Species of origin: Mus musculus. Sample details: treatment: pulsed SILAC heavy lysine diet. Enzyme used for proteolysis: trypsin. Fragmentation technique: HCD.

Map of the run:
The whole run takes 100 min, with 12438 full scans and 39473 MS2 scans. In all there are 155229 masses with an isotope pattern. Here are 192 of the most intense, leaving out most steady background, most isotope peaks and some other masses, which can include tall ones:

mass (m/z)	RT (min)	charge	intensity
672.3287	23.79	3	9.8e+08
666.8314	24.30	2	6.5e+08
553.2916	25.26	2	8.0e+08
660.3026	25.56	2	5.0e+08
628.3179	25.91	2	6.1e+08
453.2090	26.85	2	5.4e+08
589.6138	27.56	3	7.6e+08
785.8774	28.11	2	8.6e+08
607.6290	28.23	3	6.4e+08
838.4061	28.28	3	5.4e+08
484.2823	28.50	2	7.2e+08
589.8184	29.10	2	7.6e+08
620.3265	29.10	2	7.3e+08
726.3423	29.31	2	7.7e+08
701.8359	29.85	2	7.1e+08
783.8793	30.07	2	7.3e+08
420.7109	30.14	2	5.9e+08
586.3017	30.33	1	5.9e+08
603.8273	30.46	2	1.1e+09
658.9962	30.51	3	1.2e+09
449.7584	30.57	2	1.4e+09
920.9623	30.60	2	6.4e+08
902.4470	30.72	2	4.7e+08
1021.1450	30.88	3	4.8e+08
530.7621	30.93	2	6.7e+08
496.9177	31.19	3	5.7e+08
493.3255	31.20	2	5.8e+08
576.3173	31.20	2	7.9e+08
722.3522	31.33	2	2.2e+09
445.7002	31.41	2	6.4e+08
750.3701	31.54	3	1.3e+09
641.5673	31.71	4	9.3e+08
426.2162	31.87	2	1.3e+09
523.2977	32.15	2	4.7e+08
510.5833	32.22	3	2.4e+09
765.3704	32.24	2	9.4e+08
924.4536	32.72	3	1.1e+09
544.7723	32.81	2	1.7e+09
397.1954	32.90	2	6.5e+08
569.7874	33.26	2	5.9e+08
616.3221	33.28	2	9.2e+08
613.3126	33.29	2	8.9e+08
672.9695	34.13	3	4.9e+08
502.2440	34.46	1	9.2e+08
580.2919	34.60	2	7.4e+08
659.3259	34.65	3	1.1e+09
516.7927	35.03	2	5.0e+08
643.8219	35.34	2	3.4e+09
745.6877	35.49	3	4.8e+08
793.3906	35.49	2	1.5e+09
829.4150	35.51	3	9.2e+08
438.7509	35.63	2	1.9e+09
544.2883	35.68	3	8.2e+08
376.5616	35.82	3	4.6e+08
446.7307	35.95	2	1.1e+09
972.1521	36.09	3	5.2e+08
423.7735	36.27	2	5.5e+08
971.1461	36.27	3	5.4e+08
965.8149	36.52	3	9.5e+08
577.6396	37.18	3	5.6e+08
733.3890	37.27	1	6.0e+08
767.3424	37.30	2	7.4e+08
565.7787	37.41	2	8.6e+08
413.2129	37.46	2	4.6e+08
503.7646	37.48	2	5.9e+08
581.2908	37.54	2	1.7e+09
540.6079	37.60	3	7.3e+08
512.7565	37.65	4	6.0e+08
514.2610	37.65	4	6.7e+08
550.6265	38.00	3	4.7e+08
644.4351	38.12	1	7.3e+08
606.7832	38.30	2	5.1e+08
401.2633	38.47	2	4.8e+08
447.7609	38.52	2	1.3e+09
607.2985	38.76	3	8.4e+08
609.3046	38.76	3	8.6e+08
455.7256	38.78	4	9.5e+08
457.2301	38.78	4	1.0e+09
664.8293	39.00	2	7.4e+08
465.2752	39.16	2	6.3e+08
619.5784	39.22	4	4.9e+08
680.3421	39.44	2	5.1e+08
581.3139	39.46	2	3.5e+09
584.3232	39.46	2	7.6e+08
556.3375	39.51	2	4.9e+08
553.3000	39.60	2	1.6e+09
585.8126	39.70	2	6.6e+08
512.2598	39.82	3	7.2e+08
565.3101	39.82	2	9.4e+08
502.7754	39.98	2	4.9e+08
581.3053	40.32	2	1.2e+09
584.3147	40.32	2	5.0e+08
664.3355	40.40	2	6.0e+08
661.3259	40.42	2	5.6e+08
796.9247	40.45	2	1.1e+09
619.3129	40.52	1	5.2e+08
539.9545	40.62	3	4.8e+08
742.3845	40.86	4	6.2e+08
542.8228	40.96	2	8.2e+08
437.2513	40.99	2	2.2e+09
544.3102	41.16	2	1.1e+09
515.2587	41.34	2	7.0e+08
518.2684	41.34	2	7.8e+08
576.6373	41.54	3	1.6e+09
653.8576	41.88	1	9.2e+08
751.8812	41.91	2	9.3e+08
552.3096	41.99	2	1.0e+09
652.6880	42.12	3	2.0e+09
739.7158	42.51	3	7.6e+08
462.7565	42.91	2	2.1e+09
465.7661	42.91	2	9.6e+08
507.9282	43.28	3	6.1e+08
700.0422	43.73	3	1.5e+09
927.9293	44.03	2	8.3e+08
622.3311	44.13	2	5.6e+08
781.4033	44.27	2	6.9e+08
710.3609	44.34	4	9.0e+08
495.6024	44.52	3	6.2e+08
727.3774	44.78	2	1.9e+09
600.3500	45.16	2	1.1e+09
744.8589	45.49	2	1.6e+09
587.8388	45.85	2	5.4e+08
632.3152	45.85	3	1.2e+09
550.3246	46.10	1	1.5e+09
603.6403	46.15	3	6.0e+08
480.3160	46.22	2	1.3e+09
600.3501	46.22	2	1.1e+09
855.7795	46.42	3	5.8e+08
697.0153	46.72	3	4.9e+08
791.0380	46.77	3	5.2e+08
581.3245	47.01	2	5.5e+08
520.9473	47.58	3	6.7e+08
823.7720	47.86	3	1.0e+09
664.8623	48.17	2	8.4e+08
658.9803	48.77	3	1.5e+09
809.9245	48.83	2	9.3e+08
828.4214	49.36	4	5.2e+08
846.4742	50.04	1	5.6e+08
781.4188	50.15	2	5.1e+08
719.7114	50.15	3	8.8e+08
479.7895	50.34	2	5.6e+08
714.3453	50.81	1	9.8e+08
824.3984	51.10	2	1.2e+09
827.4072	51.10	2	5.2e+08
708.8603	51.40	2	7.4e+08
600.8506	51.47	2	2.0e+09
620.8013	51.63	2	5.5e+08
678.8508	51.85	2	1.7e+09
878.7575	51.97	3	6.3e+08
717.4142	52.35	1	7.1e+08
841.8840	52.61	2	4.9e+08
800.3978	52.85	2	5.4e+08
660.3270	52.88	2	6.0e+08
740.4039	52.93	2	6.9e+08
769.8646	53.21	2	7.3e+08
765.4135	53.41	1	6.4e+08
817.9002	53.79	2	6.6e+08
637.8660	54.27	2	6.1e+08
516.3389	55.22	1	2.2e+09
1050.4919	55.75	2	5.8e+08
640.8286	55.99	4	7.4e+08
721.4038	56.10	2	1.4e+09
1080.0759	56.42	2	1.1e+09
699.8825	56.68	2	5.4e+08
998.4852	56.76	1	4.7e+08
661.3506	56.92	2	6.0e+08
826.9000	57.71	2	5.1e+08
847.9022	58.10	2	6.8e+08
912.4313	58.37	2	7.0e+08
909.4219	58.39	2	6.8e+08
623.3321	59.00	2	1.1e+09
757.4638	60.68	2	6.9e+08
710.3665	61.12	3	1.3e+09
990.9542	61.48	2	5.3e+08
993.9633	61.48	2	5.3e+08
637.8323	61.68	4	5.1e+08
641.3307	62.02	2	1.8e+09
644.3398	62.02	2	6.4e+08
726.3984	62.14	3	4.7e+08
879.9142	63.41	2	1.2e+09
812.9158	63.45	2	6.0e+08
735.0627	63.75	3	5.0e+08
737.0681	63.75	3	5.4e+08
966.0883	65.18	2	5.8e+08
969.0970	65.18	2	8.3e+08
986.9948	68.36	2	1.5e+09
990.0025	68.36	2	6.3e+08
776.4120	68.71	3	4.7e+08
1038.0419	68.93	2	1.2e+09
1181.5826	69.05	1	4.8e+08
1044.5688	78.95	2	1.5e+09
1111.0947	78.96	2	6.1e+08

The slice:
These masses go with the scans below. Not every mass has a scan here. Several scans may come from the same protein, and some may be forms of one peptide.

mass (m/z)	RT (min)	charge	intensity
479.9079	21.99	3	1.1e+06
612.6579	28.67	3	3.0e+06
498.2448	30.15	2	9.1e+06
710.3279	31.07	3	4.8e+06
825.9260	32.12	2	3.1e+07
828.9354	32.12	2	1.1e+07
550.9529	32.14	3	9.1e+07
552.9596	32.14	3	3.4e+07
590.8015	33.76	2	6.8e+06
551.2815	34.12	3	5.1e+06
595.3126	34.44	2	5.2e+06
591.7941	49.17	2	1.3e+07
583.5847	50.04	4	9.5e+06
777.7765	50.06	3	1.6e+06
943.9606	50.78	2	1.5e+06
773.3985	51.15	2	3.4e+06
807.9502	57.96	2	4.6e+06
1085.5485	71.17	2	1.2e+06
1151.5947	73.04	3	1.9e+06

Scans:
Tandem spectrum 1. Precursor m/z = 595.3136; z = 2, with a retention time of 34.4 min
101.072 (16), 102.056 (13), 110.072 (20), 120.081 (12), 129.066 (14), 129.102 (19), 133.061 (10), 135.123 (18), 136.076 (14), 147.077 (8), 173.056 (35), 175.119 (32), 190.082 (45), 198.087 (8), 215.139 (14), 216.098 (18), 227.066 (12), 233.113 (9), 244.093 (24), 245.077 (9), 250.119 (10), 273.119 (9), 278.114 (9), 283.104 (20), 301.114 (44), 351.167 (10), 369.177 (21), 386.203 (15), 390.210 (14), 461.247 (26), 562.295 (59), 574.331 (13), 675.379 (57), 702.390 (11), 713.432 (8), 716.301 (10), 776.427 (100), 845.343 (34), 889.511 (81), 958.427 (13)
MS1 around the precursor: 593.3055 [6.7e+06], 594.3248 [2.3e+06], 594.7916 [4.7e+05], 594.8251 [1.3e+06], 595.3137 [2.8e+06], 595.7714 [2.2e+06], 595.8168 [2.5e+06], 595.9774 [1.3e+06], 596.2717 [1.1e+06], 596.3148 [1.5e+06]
Peaks accounted for: 776.427: y7, 889.511: y8, 562.295: y5, 675.379: y6, 301.114: b3, 173.056: b2, 175.119: y1, 461.247: y4, 244.093: internal N(deam)Q, 283.104: b3-H2O, 216.098: internal SQ, 101.072: imm Q, 215.139: internal LT, 390.210: y3, 273.119: a3, 198.087: internal SQ-H2O
Assignment: GN(deam)QLTLTASQR
Est. probability: 0.98

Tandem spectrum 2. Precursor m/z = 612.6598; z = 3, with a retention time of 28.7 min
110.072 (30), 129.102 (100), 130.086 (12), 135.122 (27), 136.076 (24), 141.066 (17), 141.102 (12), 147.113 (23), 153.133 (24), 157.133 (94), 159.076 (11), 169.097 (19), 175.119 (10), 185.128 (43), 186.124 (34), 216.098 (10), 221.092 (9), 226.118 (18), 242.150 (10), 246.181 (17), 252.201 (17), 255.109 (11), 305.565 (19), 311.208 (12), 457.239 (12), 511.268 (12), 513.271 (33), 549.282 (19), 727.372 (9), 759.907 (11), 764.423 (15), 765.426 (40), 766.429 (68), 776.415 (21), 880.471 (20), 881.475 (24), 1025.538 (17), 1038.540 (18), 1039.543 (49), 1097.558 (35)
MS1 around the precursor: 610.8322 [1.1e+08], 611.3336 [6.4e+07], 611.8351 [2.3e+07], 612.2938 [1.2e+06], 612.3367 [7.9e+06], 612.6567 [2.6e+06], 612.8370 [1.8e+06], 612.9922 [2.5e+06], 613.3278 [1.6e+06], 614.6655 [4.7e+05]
Peaks accounted for: 129.102: y1-H2O, 1097.558: y10, 186.124: b2, 110.072: imm H, 147.113: y1, 776.415: y7, 169.097: b2-NH3, 549.282: y10 2+, 226.118: internal GPA, 246.181: y2, 130.086: y1-NH3, 457.239: y8 2+
Assignment: GKSQGPALPSHSLSNEVK
Est. probability: 0.90

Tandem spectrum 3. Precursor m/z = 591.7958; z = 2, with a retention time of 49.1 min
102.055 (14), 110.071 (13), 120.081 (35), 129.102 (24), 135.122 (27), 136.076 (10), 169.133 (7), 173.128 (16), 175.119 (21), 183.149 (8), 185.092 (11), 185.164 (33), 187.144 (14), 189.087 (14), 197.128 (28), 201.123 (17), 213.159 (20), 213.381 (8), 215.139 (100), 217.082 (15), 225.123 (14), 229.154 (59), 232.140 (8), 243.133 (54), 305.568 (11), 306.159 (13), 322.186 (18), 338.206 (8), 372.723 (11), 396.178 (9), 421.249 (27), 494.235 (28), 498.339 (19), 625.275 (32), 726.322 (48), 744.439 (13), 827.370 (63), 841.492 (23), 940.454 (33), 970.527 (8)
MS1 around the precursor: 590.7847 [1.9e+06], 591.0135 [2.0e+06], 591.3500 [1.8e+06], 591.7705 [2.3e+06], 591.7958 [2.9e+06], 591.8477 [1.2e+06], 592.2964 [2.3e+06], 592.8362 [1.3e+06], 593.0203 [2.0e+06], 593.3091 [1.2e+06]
Peaks accounted for: 215.139: a2, 827.370: y7, 243.133: b2, 726.322: y6, 120.081: imm F, 940.454: y8, 625.275: y5, 494.235: y4, 322.186: y2, 225.123: b2-H2O, 102.055: a1, 338.206: b3-H2O
Assignment: ELLTTMGDRF
Est. probability: 0.99

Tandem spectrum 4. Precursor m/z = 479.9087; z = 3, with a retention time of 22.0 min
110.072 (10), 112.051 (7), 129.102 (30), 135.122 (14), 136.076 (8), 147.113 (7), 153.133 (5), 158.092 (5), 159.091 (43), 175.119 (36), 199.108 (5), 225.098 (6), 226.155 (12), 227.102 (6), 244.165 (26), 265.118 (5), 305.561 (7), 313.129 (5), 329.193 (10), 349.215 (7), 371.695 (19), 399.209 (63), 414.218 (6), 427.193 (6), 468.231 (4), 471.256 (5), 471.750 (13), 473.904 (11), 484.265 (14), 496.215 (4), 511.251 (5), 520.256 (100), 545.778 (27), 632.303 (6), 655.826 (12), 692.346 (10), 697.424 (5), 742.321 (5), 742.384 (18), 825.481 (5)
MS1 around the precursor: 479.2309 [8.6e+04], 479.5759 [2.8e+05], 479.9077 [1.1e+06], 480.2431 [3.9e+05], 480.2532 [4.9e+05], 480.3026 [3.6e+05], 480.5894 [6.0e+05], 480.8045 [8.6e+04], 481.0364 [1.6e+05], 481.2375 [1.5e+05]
Peaks accounted for: 520.256: b9 2+, 399.209: y3, 159.091: imm W, 175.119: y1, 545.778: y9-NH3 2+, 473.904: p-H2O 3+, 110.072: imm H, 632.303: b11 2+, 225.098: internal SH, 414.218: b7 2+, 313.129: b3-H2O, 511.251: b9-H2O 2+, 158.092: y1-NH3
Assignment: GSWPSRRPN(deam)SHR
Est. probability: 0.40

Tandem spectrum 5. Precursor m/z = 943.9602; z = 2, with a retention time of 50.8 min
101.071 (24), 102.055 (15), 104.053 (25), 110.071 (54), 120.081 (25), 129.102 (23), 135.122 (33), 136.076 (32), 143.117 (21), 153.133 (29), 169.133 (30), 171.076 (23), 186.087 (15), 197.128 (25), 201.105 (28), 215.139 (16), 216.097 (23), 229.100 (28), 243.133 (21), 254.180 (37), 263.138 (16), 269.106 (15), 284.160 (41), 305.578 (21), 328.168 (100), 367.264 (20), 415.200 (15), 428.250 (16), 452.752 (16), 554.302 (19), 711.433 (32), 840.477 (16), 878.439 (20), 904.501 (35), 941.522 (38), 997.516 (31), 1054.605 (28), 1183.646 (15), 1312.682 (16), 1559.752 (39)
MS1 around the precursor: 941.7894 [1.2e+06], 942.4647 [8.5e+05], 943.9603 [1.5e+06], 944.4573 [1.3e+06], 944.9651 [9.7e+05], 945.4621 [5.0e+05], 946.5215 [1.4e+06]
Peaks accounted for: 328.168: b3, 284.160: internal PVS, 1559.752: y14, 941.522: y9, 254.180: y2, 135.122: y1-H2O, 711.433: y7, 169.133: internal PV-CO, 153.133: y1, 1054.605: y10, 201.105: a2, 229.100: b2, 197.128: internal PV, 104.053: imm M, 243.133: internal EL, 878.439: y16 2+, 367.264: y3, 215.139: internal LT, 840.477: y8, 1312.682: y12, 102.055: imm E, 1183.646: y11, 415.200: b4
Assignment: MPVSC(cam)EELTEGSSLLTK(+6)
Est. probability: 0.99

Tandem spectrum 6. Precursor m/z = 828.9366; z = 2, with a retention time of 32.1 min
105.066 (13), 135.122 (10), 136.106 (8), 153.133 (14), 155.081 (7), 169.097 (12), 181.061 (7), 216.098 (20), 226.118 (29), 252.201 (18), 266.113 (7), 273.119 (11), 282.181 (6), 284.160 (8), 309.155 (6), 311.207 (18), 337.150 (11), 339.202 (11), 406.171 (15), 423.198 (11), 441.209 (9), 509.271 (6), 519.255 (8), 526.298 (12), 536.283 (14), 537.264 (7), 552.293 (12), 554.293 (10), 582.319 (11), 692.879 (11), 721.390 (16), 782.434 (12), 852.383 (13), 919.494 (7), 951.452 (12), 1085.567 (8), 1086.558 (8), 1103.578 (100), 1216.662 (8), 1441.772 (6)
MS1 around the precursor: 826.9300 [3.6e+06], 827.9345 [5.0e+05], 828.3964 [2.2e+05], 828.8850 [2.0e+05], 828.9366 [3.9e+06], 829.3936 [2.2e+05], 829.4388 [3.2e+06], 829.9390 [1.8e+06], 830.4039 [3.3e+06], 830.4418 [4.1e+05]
Peaks accounted for: 1103.578: y10, 226.118: internal GPA, 216.098: b2, 252.201: y2, 721.390: y14 2+, 153.133: y1, 536.283: b6-H2O, 552.293: y10 2+, 169.097: internal PA, 782.434: y7, 526.298: a6, 692.879: y13 2+, 273.119: b3, 339.202: internal GPAL, 423.198: b5-H2O, 582.319: y5, 135.122: y1-H2O, 554.293: b6, 441.209: b5, 1216.662: y11, 1086.558: y10-NH3, 1085.567: y10-H2O, 136.106: y1-NH3, 155.081: internal GP, 919.494: y8, 537.264: b6-NH3, 1441.772: y14, 282.181: internal PAL
Assignment: SQGPALPSHSLSNEVK(+6)
Est. probability: 0.99

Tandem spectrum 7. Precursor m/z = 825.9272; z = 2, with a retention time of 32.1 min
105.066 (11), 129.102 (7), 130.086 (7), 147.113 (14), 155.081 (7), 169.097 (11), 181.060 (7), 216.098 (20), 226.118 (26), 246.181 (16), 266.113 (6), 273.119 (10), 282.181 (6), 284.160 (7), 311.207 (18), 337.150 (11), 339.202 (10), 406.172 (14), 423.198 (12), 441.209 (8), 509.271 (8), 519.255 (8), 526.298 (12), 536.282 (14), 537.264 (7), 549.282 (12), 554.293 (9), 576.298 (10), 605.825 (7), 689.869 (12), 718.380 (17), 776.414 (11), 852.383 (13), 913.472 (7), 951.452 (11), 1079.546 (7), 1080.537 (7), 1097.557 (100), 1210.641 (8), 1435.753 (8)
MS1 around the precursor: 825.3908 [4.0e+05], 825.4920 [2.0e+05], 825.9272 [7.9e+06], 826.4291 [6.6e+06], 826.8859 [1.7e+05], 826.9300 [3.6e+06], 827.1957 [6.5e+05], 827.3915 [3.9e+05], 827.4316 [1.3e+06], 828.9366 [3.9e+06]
Compared with scan 6, the neutral mass is about 6.02 Da lighter. Recurring here: that scan's b2, b3, b5 and b6. Shifted by that mass: scan 6's y1 to 147.113, y2 to 246.181, y5 to 576.298, y7 to 776.414, y8 to 913.472.
Peaks accounted for: 1097.557: y10, 226.118: internal GPA, 216.098: b2, 718.380: y14 2+, 246.181: y2, 147.113: y1, 536.282: b6-H2O, 689.869: y13 2+, 526.298: a6, 549.282: y10 2+, 423.198: b5-H2O, 169.097: internal PA, 776.414: y7, 339.202: internal GPAL, 576.298: y5, 273.119: b3, 554.293: b6, 441.209: b5, 1210.641: y11, 1435.753: y14, 1080.537: y10-NH3, 129.102: y1-H2O, 913.472: y8, 130.086: y1-NH3, 1079.546: y10-H2O, 155.081: internal GP, 537.264: b6-NH3, 605.825: y11 2+, 282.181: internal PAL
Assignment: SQGPALPSHSLSNEVK
Est. probability: 0.99

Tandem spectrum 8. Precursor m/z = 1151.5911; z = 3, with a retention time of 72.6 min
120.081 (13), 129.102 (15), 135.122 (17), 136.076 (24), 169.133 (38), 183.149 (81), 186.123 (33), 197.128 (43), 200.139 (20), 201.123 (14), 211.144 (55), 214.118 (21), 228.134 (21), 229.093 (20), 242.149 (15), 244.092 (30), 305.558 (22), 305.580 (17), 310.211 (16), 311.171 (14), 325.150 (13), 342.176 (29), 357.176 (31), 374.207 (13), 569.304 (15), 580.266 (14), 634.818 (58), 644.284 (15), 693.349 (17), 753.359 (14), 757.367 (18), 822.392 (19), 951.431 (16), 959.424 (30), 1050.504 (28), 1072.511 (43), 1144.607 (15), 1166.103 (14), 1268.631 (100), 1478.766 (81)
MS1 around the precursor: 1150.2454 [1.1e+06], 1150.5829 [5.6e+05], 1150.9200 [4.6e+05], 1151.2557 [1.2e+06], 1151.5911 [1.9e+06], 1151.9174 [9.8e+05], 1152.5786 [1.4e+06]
Peaks accounted for: 1268.631: y11, 183.149: internal IP-CO, 1478.766: y13, 634.818: y11 2+, 211.144: internal IP, 1072.511: y9, 197.128: internal PV, 169.133: internal PV-CO, 186.123: internal VN-CO, 357.176: internal IQD, 244.092: internal QD, 959.424: y8, 342.176: internal NLN, 1050.504: b9, 228.134: internal NL, 214.118: internal VN, 229.093: internal NN, 200.139: internal NL-CO, 822.392: b7, 757.367: y6, 693.349: b6, 135.122: y1-H2O, 310.211: internal IPV, 951.431: b8, 644.284: y5, 242.149: internal IQ, 201.123: internal LS, 753.359: b13 2+, 580.266: b5
Assignment: SNDK(+6)ELEEVNLNNIQDIPIPVLSDLC(cam)EAMK(+6)
Est. probability: 0.90

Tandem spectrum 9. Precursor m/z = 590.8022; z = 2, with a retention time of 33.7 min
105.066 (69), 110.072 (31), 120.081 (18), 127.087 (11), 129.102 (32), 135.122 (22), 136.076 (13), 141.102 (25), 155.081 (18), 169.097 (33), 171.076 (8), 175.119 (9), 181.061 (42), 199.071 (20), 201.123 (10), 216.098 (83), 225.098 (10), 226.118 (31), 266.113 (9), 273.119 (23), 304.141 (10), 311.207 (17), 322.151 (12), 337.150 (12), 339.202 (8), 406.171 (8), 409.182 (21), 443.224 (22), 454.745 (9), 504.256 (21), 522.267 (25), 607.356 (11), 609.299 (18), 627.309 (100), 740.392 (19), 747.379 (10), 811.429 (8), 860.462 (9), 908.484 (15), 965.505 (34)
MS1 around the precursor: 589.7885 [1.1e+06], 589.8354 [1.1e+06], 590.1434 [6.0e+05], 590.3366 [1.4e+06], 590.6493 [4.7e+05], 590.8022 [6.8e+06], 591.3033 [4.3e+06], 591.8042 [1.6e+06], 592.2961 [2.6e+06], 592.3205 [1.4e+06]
Against scan 7, the neutral mass is about 470.25 Da lighter. The peaks in common include scan 7's b2 and b3. Moved by the same mass, divided by the ion's charge: scan 7's y8 to 443.224 (y4 here), y10 to 627.309 (y6 here), y11 to 740.392 (y7 here), y13 2+ to 454.745 (y9 2+ here), y14 to 965.505 (y10 here).
Peaks accounted for: 627.309: y6, 216.098: b2, 965.505: y10, 169.097: internal PA, 226.118: internal GPA, 110.072: imm H, 522.267: internal PSHSL, 141.102: internal PA-CO, 273.119: b3, 443.224: y4, 409.182: internal PSHS, 199.071: b2-NH3, 740.392: y7, 609.299: y6-H2O, 155.081: internal GP, 908.484: y9, 322.151: internal PSH, 127.087: internal GP-CO, 201.123: y2-H2O, 225.098: internal SH, 304.141: internal PSH-H2O, 454.745: y9 2+, 339.202: internal GPAL, 811.429: y8
Assignment: SQGPALPSHSLS
Est. probability: 0.99

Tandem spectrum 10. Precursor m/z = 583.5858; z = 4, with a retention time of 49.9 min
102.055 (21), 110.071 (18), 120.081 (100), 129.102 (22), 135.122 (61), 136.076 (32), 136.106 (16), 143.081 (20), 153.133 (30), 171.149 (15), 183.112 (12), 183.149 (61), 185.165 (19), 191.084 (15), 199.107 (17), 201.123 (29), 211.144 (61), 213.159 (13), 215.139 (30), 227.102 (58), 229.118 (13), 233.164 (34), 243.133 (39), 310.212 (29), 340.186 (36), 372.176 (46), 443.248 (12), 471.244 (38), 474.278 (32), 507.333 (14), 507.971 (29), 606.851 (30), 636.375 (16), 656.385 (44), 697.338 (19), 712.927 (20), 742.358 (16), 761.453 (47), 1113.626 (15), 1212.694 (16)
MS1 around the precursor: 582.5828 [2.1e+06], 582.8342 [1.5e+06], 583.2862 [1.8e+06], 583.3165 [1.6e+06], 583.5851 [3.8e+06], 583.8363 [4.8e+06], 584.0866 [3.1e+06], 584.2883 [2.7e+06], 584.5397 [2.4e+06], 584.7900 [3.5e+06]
Peaks accounted for: 183.149: internal LP-CO, 211.144: internal LP, 135.122: y1-H2O, 227.102: internal PE, 761.453: y13 2+, 372.176: b3, 656.385: y11 2+, 243.133: b2, 471.244: b4, 340.186: internal PEL, 136.076: imm Y, 215.139: a2, 153.133: y1, 606.851: y10 2+, 507.971: y13 3+, 201.123: internal EV-CO, 310.212: internal PLV, 102.055: imm E, 712.927: y12 2+, 697.338: b6, 185.165: internal LV-CO, 199.107: internal PE-CO, 136.106: y1-NH3, 1212.694: y10, 636.375: y5, 1113.626: y9, 507.333: y4, 229.118: internal EV, 213.159: internal LV, 443.248: a4
Assignment: IEEVPELPLVVEDK(+6)VEGYK(+6)K(+6)
Est. probability: 0.99

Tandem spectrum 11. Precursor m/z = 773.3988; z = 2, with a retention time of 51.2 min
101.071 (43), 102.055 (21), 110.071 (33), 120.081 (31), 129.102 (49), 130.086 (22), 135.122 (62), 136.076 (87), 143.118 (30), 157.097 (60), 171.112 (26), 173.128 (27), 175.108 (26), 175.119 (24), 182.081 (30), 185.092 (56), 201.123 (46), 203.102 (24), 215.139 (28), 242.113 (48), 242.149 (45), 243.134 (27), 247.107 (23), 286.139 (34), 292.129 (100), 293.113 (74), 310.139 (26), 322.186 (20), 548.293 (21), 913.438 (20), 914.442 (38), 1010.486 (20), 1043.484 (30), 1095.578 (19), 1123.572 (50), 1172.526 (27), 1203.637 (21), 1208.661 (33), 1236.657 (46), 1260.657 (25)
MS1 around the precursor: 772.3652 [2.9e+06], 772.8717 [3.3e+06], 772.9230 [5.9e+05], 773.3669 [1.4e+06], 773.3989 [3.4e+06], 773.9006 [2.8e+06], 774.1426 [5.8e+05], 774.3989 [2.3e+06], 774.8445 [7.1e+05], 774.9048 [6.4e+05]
Peaks accounted for: 292.129: y2-H2O, 136.076: imm Y, 293.113: y2-NH3, 157.097: a2, 185.092: b2, 1123.572: b11, 1236.657: b12, 101.071: imm Q, 286.139: b3, 1208.661: a12, 182.081: y1, 310.139: y2, 1260.657: y11, 1203.637: y10, 1010.486: b10, 1095.578: a11
Assignment: SPTGPLDRDALLQY
Est. probability: 0.99

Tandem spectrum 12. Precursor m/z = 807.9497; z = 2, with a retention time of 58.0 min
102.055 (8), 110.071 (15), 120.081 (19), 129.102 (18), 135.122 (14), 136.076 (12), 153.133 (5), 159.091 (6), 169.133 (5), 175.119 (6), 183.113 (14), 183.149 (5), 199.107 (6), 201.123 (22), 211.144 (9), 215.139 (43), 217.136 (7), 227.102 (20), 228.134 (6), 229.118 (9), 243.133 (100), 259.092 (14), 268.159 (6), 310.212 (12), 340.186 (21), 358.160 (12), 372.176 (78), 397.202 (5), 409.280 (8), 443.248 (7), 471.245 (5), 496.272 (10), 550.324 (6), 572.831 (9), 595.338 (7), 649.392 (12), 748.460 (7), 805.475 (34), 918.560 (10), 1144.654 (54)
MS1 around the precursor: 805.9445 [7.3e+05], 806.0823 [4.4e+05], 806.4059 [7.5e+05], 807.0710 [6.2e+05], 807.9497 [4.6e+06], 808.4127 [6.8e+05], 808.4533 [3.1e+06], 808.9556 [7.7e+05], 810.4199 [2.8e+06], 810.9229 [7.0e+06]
Against scan 10, the neutral mass is about 716.43 Da lighter. Recurring here: that scan's b2, b3, b4 and y1. Moved by the same mass: scan 10's y9 to 397.202 (y3 here), y10 to 496.272 (y4 here).
Peaks accounted for: 243.133: b2, 372.176: b3, 1144.654: y10, 215.139: a2, 805.475: y7, 201.123: internal EV-CO, 340.186: internal PEL, 227.102: internal PE, 135.122: y1-H2O, 259.092: internal EE, 310.212: internal PLV, 358.160: internal EEV, 649.392: internal PELPLV, 496.272: y4, 918.560: y8, 229.118: internal EV, 211.144: internal LP, 572.831: y10 2+, 102.055: imm E, 409.280: internal PLVV, 443.248: a4, 595.338: y5, 199.107: internal PE-CO, 550.324: internal PELPL, 268.159: y2, 471.245: b4, 153.133: y1, 397.202: y3, 183.149: internal LP-CO
Assignment: IEEVPELPLVVEDK(+6)
Est. probability: 0.99

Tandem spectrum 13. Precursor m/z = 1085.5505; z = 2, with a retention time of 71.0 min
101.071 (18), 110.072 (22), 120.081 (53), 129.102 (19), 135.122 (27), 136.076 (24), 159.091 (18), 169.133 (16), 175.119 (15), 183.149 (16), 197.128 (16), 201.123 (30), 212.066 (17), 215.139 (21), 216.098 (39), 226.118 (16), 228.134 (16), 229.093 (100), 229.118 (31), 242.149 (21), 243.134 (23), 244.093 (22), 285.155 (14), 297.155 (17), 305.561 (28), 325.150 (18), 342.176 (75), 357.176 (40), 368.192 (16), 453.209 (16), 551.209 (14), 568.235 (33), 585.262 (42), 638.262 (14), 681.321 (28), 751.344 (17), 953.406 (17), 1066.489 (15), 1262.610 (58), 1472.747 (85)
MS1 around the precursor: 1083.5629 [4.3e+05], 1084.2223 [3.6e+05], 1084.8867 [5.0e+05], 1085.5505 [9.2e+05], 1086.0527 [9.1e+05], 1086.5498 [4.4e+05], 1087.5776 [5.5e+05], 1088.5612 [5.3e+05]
Peaks accounted for: 229.093: b2, 1472.747: y13, 342.176: b3, 1262.610: y11, 585.262: b5, 357.176: internal IQD, 216.098: internal QD-CO, 568.235: b5-NH3, 229.118: internal DI, 201.123: internal LS, 681.321: b6-NH3, 244.093: internal QD, 242.149: internal IQ, 129.102: y1-H2O, 325.150: b3-NH3, 101.071: imm Q, 751.344: y6, 953.406: y8, 212.066: b2-NH3, 228.134: internal NI, 453.209: b4-NH3, 169.133: internal PV-CO, 197.128: internal PV, 1066.489: y9, 638.262: y5
Assignment: NNIQDIPIPVLSDLC(cam)EAMK
Est. probability: 0.99

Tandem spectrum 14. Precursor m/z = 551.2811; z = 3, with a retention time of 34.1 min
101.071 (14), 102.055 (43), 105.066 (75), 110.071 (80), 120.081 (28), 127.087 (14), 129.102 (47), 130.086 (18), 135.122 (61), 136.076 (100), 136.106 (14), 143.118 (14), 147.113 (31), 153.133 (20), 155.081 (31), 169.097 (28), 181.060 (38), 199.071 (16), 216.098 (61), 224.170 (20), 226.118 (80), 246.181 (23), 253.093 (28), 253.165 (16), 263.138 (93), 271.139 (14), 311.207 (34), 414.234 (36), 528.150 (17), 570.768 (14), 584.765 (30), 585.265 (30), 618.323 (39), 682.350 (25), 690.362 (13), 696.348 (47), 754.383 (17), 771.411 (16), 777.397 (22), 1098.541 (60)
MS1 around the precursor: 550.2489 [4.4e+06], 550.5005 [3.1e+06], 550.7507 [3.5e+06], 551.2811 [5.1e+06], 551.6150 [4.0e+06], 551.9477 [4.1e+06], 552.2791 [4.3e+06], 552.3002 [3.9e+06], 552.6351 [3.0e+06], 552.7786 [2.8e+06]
Against scan 7, the neutral mass is about 0.98 Da heavier. Shared peaks include scan 7's b2, y1 and y2. Moved by the same mass: that scan's y7 to 777.397, y10 to 1098.541.
Peaks accounted for: 110.071: imm H, 226.118: internal GPA, 216.098: b2, 1098.541: y10, 129.102: y1-H2O, 102.055: imm E, 147.113: y1, 246.181: y2, 777.397: y7, 130.086: y1-NH3, 199.071: b2-NH3, 101.071: imm Q, 690.362: y6
Assignment: SQGPALPSHSLSN(deam)EVK
Est. probability: 0.80

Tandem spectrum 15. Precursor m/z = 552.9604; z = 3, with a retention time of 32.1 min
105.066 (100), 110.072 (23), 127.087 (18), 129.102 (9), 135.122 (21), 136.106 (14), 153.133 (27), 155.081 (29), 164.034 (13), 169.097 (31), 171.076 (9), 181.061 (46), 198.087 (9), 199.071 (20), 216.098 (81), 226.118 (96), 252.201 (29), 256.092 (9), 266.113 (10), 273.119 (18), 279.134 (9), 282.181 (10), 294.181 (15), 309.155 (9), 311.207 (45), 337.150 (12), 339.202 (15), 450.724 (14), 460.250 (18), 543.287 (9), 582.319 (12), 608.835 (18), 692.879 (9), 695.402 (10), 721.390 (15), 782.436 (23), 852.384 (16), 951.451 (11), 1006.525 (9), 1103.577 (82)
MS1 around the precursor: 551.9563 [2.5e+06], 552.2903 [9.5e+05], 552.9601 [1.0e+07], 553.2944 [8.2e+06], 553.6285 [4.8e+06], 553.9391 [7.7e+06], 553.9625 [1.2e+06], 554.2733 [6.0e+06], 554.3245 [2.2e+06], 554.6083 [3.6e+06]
Same neutral mass as scan 6, in a different charge state and at about the same time. Recurring here: scan 6's b3, y1, y2, y5, y7, y10, y13 2+ and y14 2+.
Peaks accounted for: 226.118: internal GPA, 1103.577: y10, 216.098: b2, 169.097: internal PA, 155.081: internal GP, 252.201: y2, 153.133: y1, 782.436: y7, 110.072: imm H, 135.122: y1-H2O, 199.071: b2-NH3, 273.119: b3, 460.250: y8 2+, 608.835: y11 2+, 127.087: internal GP-CO, 721.390: y14 2+, 339.202: y6-H2O 2+, 136.106: y1-NH3, 582.319: y5, 282.181: internal PAL, 695.402: y6, 543.287: y10-H2O 2+, 692.879: y13 2+, 198.087: b2-H2O, 256.092: b3-NH3, 1006.525: y9
Assignment: SQGPALPSHSLSNEVK(+6)
Est. probability: 0.99

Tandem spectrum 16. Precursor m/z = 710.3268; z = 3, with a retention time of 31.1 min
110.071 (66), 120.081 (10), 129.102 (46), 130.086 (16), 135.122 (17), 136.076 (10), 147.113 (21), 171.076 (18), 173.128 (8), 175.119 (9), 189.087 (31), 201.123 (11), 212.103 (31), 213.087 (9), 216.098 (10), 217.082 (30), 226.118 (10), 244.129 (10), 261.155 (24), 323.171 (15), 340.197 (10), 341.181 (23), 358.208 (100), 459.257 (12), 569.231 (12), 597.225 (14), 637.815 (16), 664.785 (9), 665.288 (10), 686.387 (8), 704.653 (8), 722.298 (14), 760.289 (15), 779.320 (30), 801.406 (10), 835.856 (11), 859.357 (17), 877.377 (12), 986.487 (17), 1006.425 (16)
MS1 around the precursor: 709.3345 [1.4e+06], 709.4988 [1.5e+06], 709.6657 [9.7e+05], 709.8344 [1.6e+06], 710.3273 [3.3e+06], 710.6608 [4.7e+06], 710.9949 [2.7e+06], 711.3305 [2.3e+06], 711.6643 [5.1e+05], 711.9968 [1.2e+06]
Peaks accounted for: 358.208: y3, 110.071: imm H, 129.102: y1-H2O, 212.103: internal PN, 189.087: a2, 217.082: b2, 779.320: b13 2+, 261.155: y2, 341.181: y3-NH3, 147.113: y1, 986.487: y9, 859.357: b7, 1006.425: b8, 130.086: y1-NH3, 760.289: b6, 722.298: b12 2+, 597.225: b5, 569.231: a5, 459.257: y4, 877.377: b15-H2O 2+, 835.856: b14 2+, 120.081: imm F, 244.129: y2-NH3, 136.076: imm Y, 801.406: y7, 665.288: b11 2+ isotope, 340.197: y3-H2O, 664.785: b11 2+, 686.387: y6, 704.653: p-NH3 3+
Assignment: SEENHYVFHGQN(deam)NLTPNK
Est. probability: 0.98

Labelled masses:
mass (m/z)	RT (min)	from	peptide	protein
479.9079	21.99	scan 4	GSWPSRRPN(deam)SHR (only a guess)	Mepe, if the peptide is right
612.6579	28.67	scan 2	GKSQGPALPSHSLSNEVK	Mepe
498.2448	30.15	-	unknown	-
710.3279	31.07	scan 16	SEENHYVFHGQN(deam)NLTPNK	Mepe
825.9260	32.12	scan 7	SQGPALPSHSLSNEVK	Mepe
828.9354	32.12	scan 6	SQGPALPSHSLSNEVK(+6)	Mepe
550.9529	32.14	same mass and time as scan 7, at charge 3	SQGPALPSHSLSNEVK	Mepe
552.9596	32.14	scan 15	SQGPALPSHSLSNEVK(+6)	Mepe
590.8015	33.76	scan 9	SQGPALPSHSLS	Mepe
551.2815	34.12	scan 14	SQGPALPSHSLSN(deam)EVK (uncertain)	Mepe, if the peptide is right
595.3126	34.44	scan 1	GN(deam)QLTLTASQR	Mepe
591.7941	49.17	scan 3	ELLTTMGDRF	Myl12b (or a close relative)
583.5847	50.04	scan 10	IEEVPELPLVVEDK(+6)VEGYK(+6)K(+6)	Rpl4
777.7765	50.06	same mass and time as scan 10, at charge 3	IEEVPELPLVVEDK(+6)VEGYK(+6)K(+6)	Rpl4
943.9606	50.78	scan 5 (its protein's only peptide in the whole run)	MPVSC(cam)EELTEGSSLLTK(+6)	Itgal (rests on one peptide)
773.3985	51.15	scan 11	SPTGPLDRDALLQY	Tmod4
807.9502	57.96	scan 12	IEEVPELPLVVEDK(+6)	Rpl4
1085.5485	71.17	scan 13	NNIQDIPIPVLSDLC(cam)EAMK	Tmod4
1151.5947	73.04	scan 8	SNDK(+6)ELEEVNLNNIQDIPIPVLSDLC(cam)EAMK(+6)	Tmod4

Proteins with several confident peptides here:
- Scans 1, 2, 6, 7, 9, 15 and 16: 5 peptides of Matrix extracellular phosphoglycoprotein (Mepe, Q8K4L6). These scans cover residues 349-359 and 364-399 of its 441 residues. Scans 4 and 14 may belong here too.
- Scans 8, 11 and 13: 3 peptides of Tropomodulin-4 (Tmod4, Q9JLH8). These scans cover residues 58-71 and 192-221 of its 345 residues.
- Scans 10 and 12: 2 peptides of Large ribosomal subunit protein uL4 (Rpl4, Q9D8E6). These scans cover residues 144-163 of its 419 residues.